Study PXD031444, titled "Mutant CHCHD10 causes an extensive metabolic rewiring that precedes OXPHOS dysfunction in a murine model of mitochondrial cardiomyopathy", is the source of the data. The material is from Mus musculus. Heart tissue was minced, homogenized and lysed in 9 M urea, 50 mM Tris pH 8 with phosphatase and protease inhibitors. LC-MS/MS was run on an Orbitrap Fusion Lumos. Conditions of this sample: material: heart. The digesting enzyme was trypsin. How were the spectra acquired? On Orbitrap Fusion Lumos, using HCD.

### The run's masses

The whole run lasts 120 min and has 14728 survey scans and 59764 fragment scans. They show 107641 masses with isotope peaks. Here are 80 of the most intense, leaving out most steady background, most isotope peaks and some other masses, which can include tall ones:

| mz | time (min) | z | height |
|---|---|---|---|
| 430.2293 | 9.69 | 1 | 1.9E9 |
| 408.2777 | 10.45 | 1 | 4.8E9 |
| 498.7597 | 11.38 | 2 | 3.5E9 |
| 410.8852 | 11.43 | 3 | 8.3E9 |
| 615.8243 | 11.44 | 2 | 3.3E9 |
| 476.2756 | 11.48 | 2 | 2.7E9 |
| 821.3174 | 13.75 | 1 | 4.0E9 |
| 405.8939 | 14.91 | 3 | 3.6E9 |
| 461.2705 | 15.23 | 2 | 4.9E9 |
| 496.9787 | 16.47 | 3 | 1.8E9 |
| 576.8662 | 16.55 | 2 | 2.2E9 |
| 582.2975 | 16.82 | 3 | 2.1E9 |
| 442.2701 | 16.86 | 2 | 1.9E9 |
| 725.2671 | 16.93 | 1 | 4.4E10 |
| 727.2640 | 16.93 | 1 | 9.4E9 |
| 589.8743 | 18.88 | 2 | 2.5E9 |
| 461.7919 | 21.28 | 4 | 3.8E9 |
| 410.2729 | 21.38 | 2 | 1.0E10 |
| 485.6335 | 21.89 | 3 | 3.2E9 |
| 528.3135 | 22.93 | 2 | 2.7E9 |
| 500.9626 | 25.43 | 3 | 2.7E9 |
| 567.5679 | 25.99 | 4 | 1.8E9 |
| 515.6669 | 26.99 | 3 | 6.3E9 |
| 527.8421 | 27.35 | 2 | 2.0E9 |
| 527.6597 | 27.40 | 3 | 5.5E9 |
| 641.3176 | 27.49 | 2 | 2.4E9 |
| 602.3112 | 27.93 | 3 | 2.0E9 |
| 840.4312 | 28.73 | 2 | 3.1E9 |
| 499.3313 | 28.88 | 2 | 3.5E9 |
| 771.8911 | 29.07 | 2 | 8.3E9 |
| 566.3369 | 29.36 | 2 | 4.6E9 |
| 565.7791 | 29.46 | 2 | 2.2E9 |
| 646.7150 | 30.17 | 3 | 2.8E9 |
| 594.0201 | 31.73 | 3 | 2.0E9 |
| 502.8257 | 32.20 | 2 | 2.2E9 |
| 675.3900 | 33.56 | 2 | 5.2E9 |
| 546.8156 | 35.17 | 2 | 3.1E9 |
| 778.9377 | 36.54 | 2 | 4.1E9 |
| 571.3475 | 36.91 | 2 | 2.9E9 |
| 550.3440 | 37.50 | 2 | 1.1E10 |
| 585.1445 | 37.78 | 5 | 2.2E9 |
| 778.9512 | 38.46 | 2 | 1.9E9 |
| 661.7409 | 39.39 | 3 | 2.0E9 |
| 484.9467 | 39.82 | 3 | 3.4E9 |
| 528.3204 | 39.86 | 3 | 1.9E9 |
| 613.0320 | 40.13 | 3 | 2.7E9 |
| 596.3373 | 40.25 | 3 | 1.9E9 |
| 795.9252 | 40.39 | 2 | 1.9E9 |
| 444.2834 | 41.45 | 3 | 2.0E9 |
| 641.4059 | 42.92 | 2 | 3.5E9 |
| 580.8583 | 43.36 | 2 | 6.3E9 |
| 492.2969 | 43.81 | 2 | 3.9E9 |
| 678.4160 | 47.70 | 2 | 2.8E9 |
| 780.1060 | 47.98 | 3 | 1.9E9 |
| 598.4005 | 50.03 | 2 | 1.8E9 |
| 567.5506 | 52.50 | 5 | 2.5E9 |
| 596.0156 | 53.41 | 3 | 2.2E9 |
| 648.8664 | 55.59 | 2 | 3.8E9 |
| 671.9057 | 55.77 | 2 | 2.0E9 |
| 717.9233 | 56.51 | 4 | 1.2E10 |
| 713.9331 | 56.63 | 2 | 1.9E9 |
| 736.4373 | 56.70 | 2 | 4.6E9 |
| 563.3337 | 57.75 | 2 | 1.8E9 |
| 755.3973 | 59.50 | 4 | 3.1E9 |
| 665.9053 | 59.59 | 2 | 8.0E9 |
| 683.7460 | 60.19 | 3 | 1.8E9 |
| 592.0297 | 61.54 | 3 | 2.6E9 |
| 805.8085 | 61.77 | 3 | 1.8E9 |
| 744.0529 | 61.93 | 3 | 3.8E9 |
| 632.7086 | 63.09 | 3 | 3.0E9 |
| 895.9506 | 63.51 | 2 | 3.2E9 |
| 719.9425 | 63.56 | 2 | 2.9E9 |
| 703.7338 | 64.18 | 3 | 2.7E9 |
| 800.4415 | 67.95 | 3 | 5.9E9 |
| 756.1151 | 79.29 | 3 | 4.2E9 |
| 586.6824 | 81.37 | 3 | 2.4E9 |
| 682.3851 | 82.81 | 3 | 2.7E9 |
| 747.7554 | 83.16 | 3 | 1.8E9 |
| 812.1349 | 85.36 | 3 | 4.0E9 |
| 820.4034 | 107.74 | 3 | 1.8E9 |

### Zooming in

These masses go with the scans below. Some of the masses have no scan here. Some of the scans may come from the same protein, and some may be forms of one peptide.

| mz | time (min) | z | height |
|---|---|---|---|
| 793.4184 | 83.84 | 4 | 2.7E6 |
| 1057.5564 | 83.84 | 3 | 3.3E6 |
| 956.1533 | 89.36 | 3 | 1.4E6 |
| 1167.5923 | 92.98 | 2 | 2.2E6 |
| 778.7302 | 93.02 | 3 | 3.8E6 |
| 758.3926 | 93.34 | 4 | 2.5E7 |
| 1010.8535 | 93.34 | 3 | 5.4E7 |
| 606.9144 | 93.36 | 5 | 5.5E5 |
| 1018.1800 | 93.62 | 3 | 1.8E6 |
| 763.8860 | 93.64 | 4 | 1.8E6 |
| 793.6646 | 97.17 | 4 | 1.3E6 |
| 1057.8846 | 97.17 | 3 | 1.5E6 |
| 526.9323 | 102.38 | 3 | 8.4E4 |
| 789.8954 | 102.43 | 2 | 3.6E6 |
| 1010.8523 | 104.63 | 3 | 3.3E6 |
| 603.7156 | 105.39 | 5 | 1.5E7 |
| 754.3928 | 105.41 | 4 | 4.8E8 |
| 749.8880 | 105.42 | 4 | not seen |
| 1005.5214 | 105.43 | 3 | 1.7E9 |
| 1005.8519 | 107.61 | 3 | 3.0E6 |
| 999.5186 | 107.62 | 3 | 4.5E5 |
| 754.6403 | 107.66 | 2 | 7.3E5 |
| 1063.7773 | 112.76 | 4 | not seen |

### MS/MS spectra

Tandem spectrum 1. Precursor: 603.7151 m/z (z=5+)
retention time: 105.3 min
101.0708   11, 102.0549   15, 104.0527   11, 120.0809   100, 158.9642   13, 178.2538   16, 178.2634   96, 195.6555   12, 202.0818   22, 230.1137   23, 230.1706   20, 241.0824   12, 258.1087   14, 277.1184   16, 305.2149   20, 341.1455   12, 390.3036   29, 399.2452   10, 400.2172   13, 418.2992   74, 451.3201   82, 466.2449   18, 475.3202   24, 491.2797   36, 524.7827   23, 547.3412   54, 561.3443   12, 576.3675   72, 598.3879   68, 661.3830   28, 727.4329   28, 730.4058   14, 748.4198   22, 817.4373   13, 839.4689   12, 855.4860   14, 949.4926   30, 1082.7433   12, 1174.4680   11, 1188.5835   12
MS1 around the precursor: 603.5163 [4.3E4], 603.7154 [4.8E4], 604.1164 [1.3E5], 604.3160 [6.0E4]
Ions assigned: 101.0708 (immonium Q), 102.0549 (immonium E), 104.0527 (immonium M), 120.0809 (immonium F), 202.0818 (SN internal), 230.1137 (QT internal), 258.1087 (EQ internal), 277.1184 (FE internal), 305.2149 (intact tag), 390.3036 (a1), 418.2992 (b1), 451.3201 (y1), 547.3412 (b2), 576.3675 (a3), 598.3879 (y2), 661.3830 (b4), 727.4329 (y3), 730.4058 (b5-H2O), 748.4198 (b5), 817.4373 (b6-H2O), 855.4860 (y4), 949.4926 (b7)
Proposed sequence: [TMTpro]-IEGGSSNVFSMFEQTQIQEFK[TMTpro], 90%

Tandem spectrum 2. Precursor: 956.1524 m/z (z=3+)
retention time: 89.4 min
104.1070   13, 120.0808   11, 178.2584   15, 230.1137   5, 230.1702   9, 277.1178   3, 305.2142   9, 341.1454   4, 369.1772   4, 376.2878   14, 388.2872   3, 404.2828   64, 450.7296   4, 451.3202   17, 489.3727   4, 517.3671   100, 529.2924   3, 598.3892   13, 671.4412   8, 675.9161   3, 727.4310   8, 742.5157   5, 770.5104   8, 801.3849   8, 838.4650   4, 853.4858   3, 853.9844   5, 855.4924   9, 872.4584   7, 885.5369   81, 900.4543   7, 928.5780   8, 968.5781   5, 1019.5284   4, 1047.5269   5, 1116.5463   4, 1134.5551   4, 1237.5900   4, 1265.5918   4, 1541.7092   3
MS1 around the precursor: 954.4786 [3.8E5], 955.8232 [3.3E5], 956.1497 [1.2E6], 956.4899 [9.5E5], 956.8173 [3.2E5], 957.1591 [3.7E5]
Relative to scan 1, this peptide measures about 148.10 Da lighter. Recurring here: scan 1's y1, y2, y3 and y4. Shifted by that mass: scan 1's b7 to 801.3849 (b8 here).
Ions assigned: 120.0808 (immonium F), 305.2142 (intact tag), 450.7296 (b9²⁺), 451.3202 (y1), 598.3892 (y2), 727.4310 (y3), 801.3849 (b8), 838.4650 (y4-NH3), 855.4924 (y4), 872.4584 (a9), 900.4543 (b9), 968.5781 (y5), 1019.5284 (a10), 1047.5269 (b10), 1116.5463 (b11-H2O), 1134.5551 (b11), 1265.5918 (b12), 1541.7092 (b14)
Proposed sequence: RIEGGSSNVFSMFEQTQIQEFK[TMTpro], 99%

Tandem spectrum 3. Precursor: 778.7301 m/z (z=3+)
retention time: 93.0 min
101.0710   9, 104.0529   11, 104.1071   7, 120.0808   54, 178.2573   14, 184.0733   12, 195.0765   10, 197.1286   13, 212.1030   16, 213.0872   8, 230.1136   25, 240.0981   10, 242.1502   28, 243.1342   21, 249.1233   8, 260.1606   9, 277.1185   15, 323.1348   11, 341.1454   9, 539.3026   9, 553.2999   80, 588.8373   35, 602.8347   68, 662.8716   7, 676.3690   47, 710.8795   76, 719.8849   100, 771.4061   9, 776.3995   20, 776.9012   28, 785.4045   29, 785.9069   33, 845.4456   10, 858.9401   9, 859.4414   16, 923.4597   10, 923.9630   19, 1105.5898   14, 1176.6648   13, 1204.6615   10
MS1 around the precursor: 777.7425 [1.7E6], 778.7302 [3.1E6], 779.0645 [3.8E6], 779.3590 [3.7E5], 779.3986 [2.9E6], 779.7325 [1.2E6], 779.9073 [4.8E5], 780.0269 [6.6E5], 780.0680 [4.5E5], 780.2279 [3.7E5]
Ions assigned: 101.0710 (immonium Q), 104.0529 (immonium M), 120.0808 (immonium F), 212.1030 (QT-H2O internal), 230.1136 (QT internal), 242.1502 (y2-H2O), 243.1342 (y2-NH3), 249.1233 (FE-CO internal), 260.1606 (y2), 277.1185 (FE internal), 553.2999 (b8²⁺), 602.8347 (b9²⁺), 676.3690 (b10²⁺), 710.8795 (b11-H2O²⁺), 719.8849 (b11²⁺), 776.3995 (b12-H2O²⁺), 776.9012 (b12-H2O²⁺+i), 785.4045 (b12²⁺), 785.9069 (b12²⁺+i), 858.9401 (b13²⁺), 859.4414 (b13²⁺+i), 923.4597 (b14²⁺), 923.9630 (b14²⁺+i), 1105.5898 (b8), 1176.6648 (a9), 1204.6615 (b9)
Proposed sequence: [TMTpro]-RIEGGSSNVFSMFEQTQI, 90%

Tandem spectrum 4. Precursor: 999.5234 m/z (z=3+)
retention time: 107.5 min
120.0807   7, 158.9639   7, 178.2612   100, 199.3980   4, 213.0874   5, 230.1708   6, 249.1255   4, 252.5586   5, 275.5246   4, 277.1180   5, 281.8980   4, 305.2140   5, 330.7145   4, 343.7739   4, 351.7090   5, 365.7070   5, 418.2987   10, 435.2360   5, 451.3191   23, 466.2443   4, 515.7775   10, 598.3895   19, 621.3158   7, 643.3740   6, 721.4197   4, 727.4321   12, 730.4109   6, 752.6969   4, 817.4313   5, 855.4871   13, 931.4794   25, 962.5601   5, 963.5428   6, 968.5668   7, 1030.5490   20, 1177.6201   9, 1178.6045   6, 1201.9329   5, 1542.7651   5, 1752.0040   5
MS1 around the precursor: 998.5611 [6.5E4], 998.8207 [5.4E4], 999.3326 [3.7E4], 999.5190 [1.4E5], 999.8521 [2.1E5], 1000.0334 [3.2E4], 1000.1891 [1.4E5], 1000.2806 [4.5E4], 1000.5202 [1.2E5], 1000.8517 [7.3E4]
Relative to scan 1, this peptide measures about 17.99 Da lighter. Shared peaks include that scan's b1, y1, y2, y3 and y4.
Ions assigned: 120.0807 (immonium F), 249.1255 (FE-CO internal), 277.1180 (FE internal), 305.2140 (intact tag), 418.2987 (b1), 451.3191 (y1), 598.3895 (y2), 643.3740 (b4), 727.4321 (y3), 730.4109 (b5), 817.4313 (b6), 855.4871 (y4), 931.4794 (b7), 968.5668 (y5), 1030.5490 (b8), 1177.6201 (b9), 1542.7651 (b12)
Proposed sequence: [TMTpro]-IE[Dehydrated]GGSSNVFSMFEQTQIQEFK[TMTpro], 80%

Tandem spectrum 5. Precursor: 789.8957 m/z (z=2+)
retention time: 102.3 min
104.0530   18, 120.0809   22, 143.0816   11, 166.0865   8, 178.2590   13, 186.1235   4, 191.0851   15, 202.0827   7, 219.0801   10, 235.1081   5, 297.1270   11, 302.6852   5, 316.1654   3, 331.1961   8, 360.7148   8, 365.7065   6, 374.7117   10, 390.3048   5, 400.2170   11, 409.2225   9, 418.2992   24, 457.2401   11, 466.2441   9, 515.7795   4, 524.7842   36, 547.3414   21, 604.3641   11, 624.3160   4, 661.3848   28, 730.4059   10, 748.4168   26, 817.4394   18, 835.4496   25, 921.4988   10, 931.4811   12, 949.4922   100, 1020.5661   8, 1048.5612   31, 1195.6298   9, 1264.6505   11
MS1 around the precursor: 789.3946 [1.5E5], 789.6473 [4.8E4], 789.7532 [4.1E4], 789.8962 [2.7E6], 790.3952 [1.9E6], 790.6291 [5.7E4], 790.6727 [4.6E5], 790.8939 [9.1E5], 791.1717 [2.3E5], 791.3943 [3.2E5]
Relative to scan 1, the neutral mass is about 1435.76 Da lighter. Recurring here: scan 1's b1, b2, b4, b5 and b7.
Ions assigned: 104.0530 (immonium M), 120.0809 (immonium F), 166.0865 (y1), 191.0851 (SM-CO internal), 202.0827 (SN internal), 219.0801 (SM internal), 235.1081 (FS internal), 297.1270 (y2), 390.3048 (a1), 418.2992 (b1), 547.3414 (b2), 604.3641 (b3), 661.3848 (b4), 730.4059 (b5-H2O), 748.4168 (b5), 817.4394 (b6-H2O), 835.4496 (b6), 921.4988 (a7), 931.4811 (b7-H2O), 949.4922 (b7), 1020.5661 (a8), 1048.5612 (b8), 1195.6298 (b9), 1264.6505 (b10-H2O)
Proposed sequence: [TMTpro]-IEGGSSNVFSMF, 99%

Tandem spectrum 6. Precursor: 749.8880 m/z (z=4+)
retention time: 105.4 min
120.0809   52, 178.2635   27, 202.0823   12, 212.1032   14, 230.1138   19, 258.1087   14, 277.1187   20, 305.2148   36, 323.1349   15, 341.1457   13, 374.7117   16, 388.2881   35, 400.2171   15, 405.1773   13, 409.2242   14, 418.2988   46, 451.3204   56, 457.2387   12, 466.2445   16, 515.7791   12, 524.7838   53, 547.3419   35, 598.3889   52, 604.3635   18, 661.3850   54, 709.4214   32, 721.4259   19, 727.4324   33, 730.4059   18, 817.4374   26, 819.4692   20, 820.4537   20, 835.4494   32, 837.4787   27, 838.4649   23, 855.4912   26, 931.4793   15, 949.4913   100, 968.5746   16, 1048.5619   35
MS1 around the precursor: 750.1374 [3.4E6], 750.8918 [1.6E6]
Ions assigned: none made
Proposed sequence: unidentified

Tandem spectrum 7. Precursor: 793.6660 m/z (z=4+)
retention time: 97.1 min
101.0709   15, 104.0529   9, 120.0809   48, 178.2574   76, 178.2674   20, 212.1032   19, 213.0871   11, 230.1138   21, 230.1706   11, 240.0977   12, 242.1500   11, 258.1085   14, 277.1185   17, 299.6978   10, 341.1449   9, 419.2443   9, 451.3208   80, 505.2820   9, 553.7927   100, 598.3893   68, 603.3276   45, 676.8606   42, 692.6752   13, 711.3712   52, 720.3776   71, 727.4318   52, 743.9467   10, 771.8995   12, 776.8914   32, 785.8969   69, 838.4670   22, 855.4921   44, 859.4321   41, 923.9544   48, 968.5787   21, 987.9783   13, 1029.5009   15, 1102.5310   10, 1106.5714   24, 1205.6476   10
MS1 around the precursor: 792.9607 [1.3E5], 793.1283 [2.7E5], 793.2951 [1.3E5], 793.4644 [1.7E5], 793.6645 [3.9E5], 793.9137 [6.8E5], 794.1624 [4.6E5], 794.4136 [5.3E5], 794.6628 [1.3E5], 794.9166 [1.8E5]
Compared with scan 2, the neutral mass is about 305.20 Da heavier. Recurring here: that scan's y1, y2, y3, y4 and y5. Shifted by that mass, divided by the ion's charge: that scan's b8 to 1106.5714, b9 to 1205.6476, b9²⁺ to 603.3276.
Ions assigned: 101.0709 (immonium Q), 104.0529 (immonium M), 120.0809 (immonium F), 212.1032 (QT-H2O internal), 230.1138 (QT internal), 240.0977 (EQ-H2O internal), 242.1500 (QI internal), 258.1085 (EQ internal), 277.1185 (FE internal), 299.6978 (y2²⁺), 419.2443 (y4-H2O²⁺), 451.3208 (y1), 553.7927 (b8²⁺), 598.3893 (y2), 603.3276 (b9²⁺), 676.8606 (b10²⁺), 711.3712 (b11-H2O²⁺), 720.3776 (b11²⁺), 727.4318 (y3), 776.8914 (b12-H2O²⁺), 785.8969 (b12²⁺), 838.4670 (y4-NH3), 855.4921 (y4), 859.4321 (b13²⁺), 923.9544 (b14²⁺), 968.5787 (y5), 987.9783 (b15²⁺), 1029.5009 (b16-H2O²⁺), 1102.5310 (b17²⁺), 1106.5714 (b8), 1205.6476 (b9)
Proposed sequence: [TMTpro]-RIEGGSSN[Deamidated]VFSMFEQTQIQEFK[TMTpro], 90%

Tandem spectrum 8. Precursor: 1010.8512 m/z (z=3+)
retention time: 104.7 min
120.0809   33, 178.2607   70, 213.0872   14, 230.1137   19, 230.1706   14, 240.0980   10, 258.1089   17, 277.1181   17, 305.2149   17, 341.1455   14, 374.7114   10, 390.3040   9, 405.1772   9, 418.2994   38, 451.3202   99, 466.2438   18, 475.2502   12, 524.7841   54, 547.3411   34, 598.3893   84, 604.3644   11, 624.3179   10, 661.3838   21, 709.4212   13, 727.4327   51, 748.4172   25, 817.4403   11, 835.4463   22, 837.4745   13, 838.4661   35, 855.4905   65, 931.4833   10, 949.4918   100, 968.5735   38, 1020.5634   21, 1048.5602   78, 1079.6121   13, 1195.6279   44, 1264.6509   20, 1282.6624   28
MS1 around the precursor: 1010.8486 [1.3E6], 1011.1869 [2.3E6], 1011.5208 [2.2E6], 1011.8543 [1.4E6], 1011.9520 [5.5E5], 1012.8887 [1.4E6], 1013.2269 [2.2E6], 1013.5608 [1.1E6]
Relative to scan 1, the neutral mass is about 15.99 Da heavier. Recurring here: that scan's b2, b4, b5, b7, y1, y2, y3 and y4.
Ions assigned: 120.0809 (immonium F), 230.1137 (QT internal), 240.0980 (EQ-H2O internal), 258.1089 (EQ internal), 277.1181 (FE internal), 305.2149 (intact tag), 390.3040 (a1), 405.1772 (FEQ internal), 418.2994 (b1), 451.3202 (y1), 547.3411 (b2), 598.3893 (y2), 604.3644 (b3), 661.3838 (b4), 709.4212 (y3-H2O), 727.4327 (y3), 748.4172 (b5), 817.4403 (b6-H2O), 835.4463 (b6), 837.4745 (y4-H2O), 838.4661 (y4-NH3), 855.4905 (y4), 931.4833 (b7-H2O), 949.4918 (b7), 968.5735 (y5), 1020.5634 (a8), 1048.5602 (b8), 1079.6121 (y6-NH3), 1195.6279 (b9), 1264.6509 (b10-H2O), 1282.6624 (b10)
Proposed sequence: [TMTpro]-IEGGSSNVFSM[Oxidation]FEQTQIQEFK[TMTpro], 99%

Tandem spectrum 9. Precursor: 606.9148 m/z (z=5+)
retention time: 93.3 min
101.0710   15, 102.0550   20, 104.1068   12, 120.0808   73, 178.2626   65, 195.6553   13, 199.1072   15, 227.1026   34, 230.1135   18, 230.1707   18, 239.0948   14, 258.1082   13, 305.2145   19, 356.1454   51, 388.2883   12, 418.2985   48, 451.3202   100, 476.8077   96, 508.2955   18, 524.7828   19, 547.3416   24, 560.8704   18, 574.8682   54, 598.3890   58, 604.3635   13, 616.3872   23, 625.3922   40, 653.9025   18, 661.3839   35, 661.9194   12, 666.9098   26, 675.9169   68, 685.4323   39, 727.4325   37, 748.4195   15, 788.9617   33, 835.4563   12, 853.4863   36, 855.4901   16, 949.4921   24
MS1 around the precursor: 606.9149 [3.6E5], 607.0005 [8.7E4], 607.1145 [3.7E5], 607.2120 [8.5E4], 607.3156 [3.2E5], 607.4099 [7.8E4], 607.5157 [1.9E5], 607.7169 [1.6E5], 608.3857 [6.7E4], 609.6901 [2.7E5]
The same neutral mass as scan 8, at another charge, but 11 min earlier. Recurring here: that scan's b4, b5, b6, b7, y1, y2, y3 and y4.
Ions assigned: 101.0710 (immonium Q), 102.0550 (immonium E), 120.0808 (immonium F), 305.2145 (intact tag), 418.2985 (b1), 451.3202 (y1), 547.3416 (b2), 598.3890 (y2), 604.3635 (b3), 661.3839 (b4), 727.4325 (y3), 748.4195 (b5), 835.4563 (b6), 855.4901 (y4), 949.4921 (b7)
Proposed sequence: [TMTpro]-IEGGSSNVFSM[Oxidation]FEQTQIQEFK[TMTpro], 99%

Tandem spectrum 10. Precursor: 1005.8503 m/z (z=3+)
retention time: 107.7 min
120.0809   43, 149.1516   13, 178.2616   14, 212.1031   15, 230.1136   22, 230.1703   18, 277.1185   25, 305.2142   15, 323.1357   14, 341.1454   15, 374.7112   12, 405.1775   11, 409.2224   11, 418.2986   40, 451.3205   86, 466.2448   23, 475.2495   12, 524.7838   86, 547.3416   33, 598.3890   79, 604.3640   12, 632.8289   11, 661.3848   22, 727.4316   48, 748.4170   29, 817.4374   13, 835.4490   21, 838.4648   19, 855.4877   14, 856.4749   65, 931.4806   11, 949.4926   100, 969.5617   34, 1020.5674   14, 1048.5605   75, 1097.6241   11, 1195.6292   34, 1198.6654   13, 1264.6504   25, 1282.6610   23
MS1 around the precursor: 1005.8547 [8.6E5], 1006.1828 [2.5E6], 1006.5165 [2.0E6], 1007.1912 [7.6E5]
Against scan 1, this peptide measures about 0.99 Da heavier. The peaks in common include that scan's b1, b2, b4, b5, b7, y1, y2 and y3. Shifted by that mass: that scan's y4 to 856.4749.
Ions assigned: 120.0809 (immonium F), 212.1031 (QT-H2O internal), 230.1136 (QT internal), 277.1185 (FE internal), 305.2142 (intact tag), 405.1775 (FEQ internal), 418.2986 (b1), 451.3205 (y1), 547.3416 (b2), 598.3890 (y2), 604.3640 (b3), 661.3848 (b4), 727.4316 (y3), 748.4170 (b5), 817.4374 (b6-H2O), 835.4490 (b6), 838.4648 (y4-H2O), 856.4749 (y4), 931.4806 (b7-H2O), 949.4926 (b7), 969.5617 (y5), 1020.5674 (a8), 1048.5605 (b8), 1097.6241 (y6), 1195.6292 (b9), 1198.6654 (y7), 1264.6504 (b10-H2O), 1282.6610 (b10)
Proposed sequence: [TMTpro]-IEGGSSNVFSMFEQTQIQ[Deamidated]EFK[TMTpro], 95%

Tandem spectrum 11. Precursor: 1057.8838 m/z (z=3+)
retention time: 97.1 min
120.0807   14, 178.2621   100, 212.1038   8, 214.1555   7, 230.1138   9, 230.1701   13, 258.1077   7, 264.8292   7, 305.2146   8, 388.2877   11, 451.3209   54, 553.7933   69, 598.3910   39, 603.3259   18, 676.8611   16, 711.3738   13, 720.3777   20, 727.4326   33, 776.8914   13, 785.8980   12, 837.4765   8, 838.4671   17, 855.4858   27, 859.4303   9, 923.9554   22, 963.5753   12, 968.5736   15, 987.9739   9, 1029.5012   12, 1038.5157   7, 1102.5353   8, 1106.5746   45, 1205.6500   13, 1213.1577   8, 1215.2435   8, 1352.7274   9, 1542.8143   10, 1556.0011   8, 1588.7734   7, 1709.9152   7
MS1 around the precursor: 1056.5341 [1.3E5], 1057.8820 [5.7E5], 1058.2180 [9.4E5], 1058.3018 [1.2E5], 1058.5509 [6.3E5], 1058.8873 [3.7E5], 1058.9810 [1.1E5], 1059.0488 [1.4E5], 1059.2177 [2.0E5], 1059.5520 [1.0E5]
The same neutral mass as scan 7, in a different charge state and at about the same time. The peaks in common include scan 7's b14²⁺, b15²⁺, b17²⁺, y1, y2, y3, y4 and y5.
Ions assigned: 120.0807 (immonium F), 212.1038 (QT-H2O internal), 230.1138 (QT internal), 258.1077 (EQ internal), 305.2146 (intact tag), 451.3209 (y1), 553.7933 (b8²⁺), 598.3910 (y2), 603.3259 (b9²⁺), 676.8611 (b10²⁺), 711.3738 (b11-H2O²⁺), 720.3777 (b11²⁺), 727.4326 (y3), 776.8914 (b12-H2O²⁺), 785.8980 (b12²⁺), 837.4765 (y4-H2O), 838.4671 (y4-NH3), 855.4858 (y4), 859.4303 (b13²⁺), 923.9554 (b14²⁺), 968.5736 (y5), 987.9739 (b15²⁺), 1029.5012 (b16-H2O²⁺), 1038.5157 (b16²⁺), 1102.5353 (b17²⁺), 1106.5746 (b8), 1205.6500 (b9), 1352.7274 (b10)
Proposed sequence: [TMTpro]-RIEGGSSN[Deamidated]VFSMFEQTQIQEFK[TMTpro], 95%

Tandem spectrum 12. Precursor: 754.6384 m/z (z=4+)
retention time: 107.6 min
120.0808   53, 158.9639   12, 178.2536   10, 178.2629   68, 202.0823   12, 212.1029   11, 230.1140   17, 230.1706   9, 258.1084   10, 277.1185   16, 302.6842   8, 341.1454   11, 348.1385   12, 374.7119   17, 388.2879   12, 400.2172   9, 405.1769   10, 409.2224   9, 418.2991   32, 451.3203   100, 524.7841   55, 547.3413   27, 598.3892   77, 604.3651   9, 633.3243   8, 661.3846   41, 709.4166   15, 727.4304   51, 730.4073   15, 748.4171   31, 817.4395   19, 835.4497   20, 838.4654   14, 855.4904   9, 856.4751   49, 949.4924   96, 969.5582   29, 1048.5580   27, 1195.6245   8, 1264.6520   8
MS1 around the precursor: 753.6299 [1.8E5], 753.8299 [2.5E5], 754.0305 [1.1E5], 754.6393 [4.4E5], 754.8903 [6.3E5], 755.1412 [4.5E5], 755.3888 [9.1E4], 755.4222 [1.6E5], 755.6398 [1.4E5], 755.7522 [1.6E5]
Same neutral mass as scan 10, in a different charge state and at about the same time. Recurring here: that scan's b7, b8, b9, y1, y2, y3, y4 and y5.
Ions assigned: 120.0808 (immonium F), 202.0823 (SN internal), 212.1029 (QT-H2O internal), 230.1140 (QT internal), 258.1084 (EQ internal), 277.1185 (FE internal), 405.1769 (FEQ internal), 418.2991 (b1), 451.3203 (y1), 547.3413 (b2), 598.3892 (y2), 604.3651 (b3), 661.3846 (b4), 709.4166 (y3-H2O), 727.4304 (y3), 730.4073 (b5-H2O), 748.4171 (b5), 817.4395 (b6-H2O), 835.4497 (b6), 838.4654 (y4-H2O), 856.4751 (y4), 949.4924 (b7), 969.5582 (y5), 1048.5580 (b8), 1195.6245 (b9), 1264.6520 (b10-H2O)
Proposed sequence: [TMTpro]-IEGGSSNVFSMFEQTQIQ[Deamidated]EFK[TMTpro], 95%

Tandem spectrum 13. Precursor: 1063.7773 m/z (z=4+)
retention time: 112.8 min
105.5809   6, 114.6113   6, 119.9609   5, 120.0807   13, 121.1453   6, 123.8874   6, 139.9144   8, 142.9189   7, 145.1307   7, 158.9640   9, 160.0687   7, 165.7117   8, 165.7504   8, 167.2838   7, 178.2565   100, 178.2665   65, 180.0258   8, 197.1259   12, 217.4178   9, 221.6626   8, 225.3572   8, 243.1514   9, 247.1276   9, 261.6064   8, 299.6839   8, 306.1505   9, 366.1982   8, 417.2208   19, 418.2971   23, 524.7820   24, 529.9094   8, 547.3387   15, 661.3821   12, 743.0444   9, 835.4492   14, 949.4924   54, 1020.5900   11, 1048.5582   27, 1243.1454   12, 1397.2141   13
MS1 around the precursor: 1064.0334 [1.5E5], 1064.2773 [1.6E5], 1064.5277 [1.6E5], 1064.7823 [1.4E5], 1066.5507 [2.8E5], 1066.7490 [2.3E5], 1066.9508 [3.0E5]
Relative to scan 9, the neutral mass is about 1221.54 Da heavier. The peaks in common include scan 9's b1, b2, b4, b6 and b7.
Ions assigned: 120.0807 (immonium F), 417.2208 (y3), 418.2971 (b1), 547.3387 (b2), 661.3821 (b4), 835.4492 (b6), 949.4924 (b7), 1048.5582 (b8)
Proposed sequence: [TMTpro]-IEGGSSNVFSM[Oxidation]FEQTQIQEFK[TMTpro]EAFTIM[Oxidation]DQNR, 60%

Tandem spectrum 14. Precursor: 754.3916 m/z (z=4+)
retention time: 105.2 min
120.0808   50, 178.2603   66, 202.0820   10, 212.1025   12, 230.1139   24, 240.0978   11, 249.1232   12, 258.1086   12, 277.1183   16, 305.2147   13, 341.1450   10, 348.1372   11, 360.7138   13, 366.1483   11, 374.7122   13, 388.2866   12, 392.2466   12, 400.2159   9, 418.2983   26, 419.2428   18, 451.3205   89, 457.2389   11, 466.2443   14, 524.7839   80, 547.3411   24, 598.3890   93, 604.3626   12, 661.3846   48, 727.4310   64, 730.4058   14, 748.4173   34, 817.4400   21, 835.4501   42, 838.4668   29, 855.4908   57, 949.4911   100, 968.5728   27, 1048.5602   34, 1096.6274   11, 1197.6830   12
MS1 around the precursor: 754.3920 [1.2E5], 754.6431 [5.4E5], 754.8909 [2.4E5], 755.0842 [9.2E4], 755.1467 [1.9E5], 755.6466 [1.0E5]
Same neutral mass as scan 1, in a different charge state and at about the same time. Shared peaks include scan 1's b2, b4, b5, b7, y1, y2, y3 and y4.
Ions assigned: 120.0808 (immonium F), 202.0820 (SN internal), 212.1025 (QT-H2O internal), 230.1139 (QT internal), 240.0978 (EQ-H2O internal), 249.1232 (FE-CO internal), 258.1086 (EQ internal), 277.1183 (FE internal), 305.2147 (intact tag), 348.1372 (FSM-H2O internal), 366.1483 (FSM internal), 418.2983 (b1), 419.2428 (y4-H2O²⁺), 451.3205 (y1), 547.3411 (b2), 598.3890 (y2), 604.3626 (b3), 661.3846 (b4), 727.4310 (y3), 730.4058 (b5-H2O), 748.4173 (b5), 817.4400 (b6-H2O), 835.4501 (b6), 838.4668 (y4-NH3), 855.4908 (y4), 949.4911 (b7), 968.5728 (y5), 1048.5602 (b8), 1096.6274 (y6), 1197.6830 (y7)
Proposed sequence: [TMTpro]-IEGGSSNVFSMFEQTQIQEFK[TMTpro], 99%

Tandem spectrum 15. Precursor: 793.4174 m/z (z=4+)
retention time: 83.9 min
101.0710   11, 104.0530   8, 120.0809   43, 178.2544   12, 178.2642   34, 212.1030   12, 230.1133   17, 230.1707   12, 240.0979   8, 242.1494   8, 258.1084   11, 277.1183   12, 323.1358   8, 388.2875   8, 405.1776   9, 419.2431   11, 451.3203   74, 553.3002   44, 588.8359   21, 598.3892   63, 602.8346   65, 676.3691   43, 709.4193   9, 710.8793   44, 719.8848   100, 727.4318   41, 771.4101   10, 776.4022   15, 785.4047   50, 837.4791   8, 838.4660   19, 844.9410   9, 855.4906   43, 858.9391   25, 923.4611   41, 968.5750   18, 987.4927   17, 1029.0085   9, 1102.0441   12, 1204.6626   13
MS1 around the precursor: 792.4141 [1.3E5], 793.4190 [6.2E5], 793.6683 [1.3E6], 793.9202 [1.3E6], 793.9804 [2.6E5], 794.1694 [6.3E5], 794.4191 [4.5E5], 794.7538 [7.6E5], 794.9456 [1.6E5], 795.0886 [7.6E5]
Compared with scan 2, the neutral mass is about 304.21 Da heavier. Recurring here: scan 2's y1, y2, y3, y4 and y5. Moved by the same mass, divided by the ion's charge: scan 2's b9 to 1204.6626, b9²⁺ to 602.8346.
Ions assigned: 101.0710 (immonium Q), 104.0530 (immonium M), 120.0809 (immonium F), 212.1030 (QT-H2O internal), 230.1133 (QT internal), 240.0979 (EQ-H2O internal), 242.1494 (QI internal), 258.1084 (EQ internal), 277.1183 (FE internal), 405.1776 (FEQ internal), 419.2431 (y4-H2O²⁺), 451.3203 (y1), 553.3002 (b8²⁺), 598.3892 (y2), 602.8346 (b9²⁺), 676.3691 (b10²⁺), 709.4193 (y3-H2O), 710.8793 (b11-H2O²⁺), 719.8848 (b11²⁺), 727.4318 (y3), 776.4022 (b12-H2O²⁺), 785.4047 (b12²⁺), 837.4791 (y4-H2O), 838.4660 (y4-NH3), 855.4906 (y4), 858.9391 (b13²⁺), 923.4611 (b14²⁺), 968.5750 (y5), 987.4927 (b15²⁺), 1029.0085 (b16-H2O²⁺), 1102.0441 (b17²⁺), 1204.6626 (b9)
Proposed sequence: [TMTpro]-RIEGGSSNVFSMFEQTQIQEFK[TMTpro], 99%

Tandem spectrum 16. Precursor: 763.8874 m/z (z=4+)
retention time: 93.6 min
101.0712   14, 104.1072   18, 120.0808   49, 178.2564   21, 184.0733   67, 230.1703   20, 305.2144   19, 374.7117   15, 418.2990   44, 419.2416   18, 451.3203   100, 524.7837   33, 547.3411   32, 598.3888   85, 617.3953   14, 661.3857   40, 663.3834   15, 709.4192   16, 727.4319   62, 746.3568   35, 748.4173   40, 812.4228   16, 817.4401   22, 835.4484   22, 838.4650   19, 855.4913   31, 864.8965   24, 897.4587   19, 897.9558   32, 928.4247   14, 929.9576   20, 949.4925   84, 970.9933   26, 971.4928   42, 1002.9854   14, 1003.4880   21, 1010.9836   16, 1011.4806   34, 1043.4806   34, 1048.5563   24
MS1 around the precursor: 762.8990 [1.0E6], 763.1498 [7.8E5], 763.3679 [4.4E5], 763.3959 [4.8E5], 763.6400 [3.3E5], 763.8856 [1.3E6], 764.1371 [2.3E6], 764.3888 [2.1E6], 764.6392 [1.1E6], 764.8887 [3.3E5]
Relative to scan 9, the neutral mass is about 21.98 Da heavier. Shared peaks include scan 9's b4, b5, b6, b7, y1, y2, y3 and y4.
Ions assigned: 101.0712 (immonium Q), 120.0808 (immonium F), 305.2144 (intact tag), 418.2990 (b1), 419.2416 (y4-H2O²⁺), 451.3203 (y1), 547.3411 (b2), 598.3888 (y2), 661.3857 (b4), 709.4192 (y3-H2O), 727.4319 (y3), 748.4173 (b5), 812.4228 (y10²⁺), 817.4401 (b6-H2O), 835.4484 (b6), 838.4650 (y4-NH3), 855.4913 (y4), 949.4925 (b7), 970.9933 (y13-CH4SO²⁺), 971.4928 (y13-CH4SO²⁺+i), 1002.9854 (y13²⁺), 1003.4880 (y13²⁺+i), 1048.5563 (b8)
Proposed sequence: [TMTpro]-IEGGSSNVFSM[Oxidation]FEQTQIQEFK[TMTpro] plus a sodium ion in place of a proton (+21.982 Da), site not determined, 90%

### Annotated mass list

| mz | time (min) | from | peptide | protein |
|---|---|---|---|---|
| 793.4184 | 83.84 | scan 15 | [TMTpro]-RIEGGSSNVFSMFEQTQIQEFK[TMTpro] | Myl2 |
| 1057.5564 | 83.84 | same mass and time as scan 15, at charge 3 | [TMTpro]-RIEGGSSNVFSMFEQTQIQEFK[TMTpro] | Myl2 |
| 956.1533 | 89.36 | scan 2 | RIEGGSSNVFSMFEQTQIQEFK[TMTpro] | Myl2 |
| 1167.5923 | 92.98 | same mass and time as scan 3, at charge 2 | [TMTpro]-RIEGGSSNVFSMFEQTQI | Myl2 |
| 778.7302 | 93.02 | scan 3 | [TMTpro]-RIEGGSSNVFSMFEQTQI | Myl2 |
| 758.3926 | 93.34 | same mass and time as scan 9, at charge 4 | [TMTpro]-IEGGSSNVFSM[Oxidation]FEQTQIQEFK[TMTpro] | Myl2 |
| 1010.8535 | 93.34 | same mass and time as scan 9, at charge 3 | [TMTpro]-IEGGSSNVFSM[Oxidation]FEQTQIQEFK[TMTpro] | Myl2 |
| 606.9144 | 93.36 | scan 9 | [TMTpro]-IEGGSSNVFSM[Oxidation]FEQTQIQEFK[TMTpro] | Myl2 |
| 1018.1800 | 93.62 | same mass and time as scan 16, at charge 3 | [TMTpro]-IEGGSSNVFSM[Oxidation]FEQTQIQEFK[TMTpro] plus a sodium ion in place of a proton (+21.982 Da), site not determined | Myl2 |
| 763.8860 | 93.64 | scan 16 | [TMTpro]-IEGGSSNVFSM[Oxidation]FEQTQIQEFK[TMTpro] + a sodium ion in place of a proton (+21.982 Da) (site open) | Myl2 |
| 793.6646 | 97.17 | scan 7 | [TMTpro]-RIEGGSSN[Deamidated]VFSMFEQTQIQEFK[TMTpro] | Myl2 |
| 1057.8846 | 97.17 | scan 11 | [TMTpro]-RIEGGSSN[Deamidated]VFSMFEQTQIQEFK[TMTpro] | Myl2 |
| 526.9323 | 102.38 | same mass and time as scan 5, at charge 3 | [TMTpro]-IEGGSSNVFSMF | Myl2 |
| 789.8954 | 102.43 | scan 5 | [TMTpro]-IEGGSSNVFSMF | Myl2 |
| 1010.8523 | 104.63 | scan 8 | [TMTpro]-IEGGSSNVFSM[Oxidation]FEQTQIQEFK[TMTpro] | Myl2 |
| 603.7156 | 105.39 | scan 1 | [TMTpro]-IEGGSSNVFSMFEQTQIQEFK[TMTpro] | Myl2 |
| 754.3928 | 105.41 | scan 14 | [TMTpro]-IEGGSSNVFSMFEQTQIQEFK[TMTpro] | Myl2 |
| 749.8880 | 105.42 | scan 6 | unknown | - |
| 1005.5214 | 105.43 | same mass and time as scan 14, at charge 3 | [TMTpro]-IEGGSSNVFSMFEQTQIQEFK[TMTpro] | Myl2 |
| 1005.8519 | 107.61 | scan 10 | [TMTpro]-IEGGSSNVFSMFEQTQIQ[Deamidated]EFK[TMTpro] | Myl2 |
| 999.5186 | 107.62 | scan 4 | [TMTpro]-IE[Dehydrated]GGSSNVFSMFEQTQIQEFK[TMTpro] (uncertain) | Myl2, if the peptide is right |
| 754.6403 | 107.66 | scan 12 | [TMTpro]-IEGGSSNVFSMFEQTQIQ[Deamidated]EFK[TMTpro] | Myl2 |
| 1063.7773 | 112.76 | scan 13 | [TMTpro]-IEGGSSNVFSM[Oxidation]FEQTQIQEFK[TMTpro]EAFTIM[Oxidation]DQNR (uncertain) | Myl2, if the peptide is right |

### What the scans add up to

- Scans 1, 2, 3, 5, 7, 8, 9, 10, 11, 12, 14, 15 and 16: 4 peptides of Myosin regulatory light chain 2, ventricular/cardiac muscle isoform (Myl2, P51667). These scans cover residues 9-30 of its 166 residues. Scans 4 and 13 may belong here too.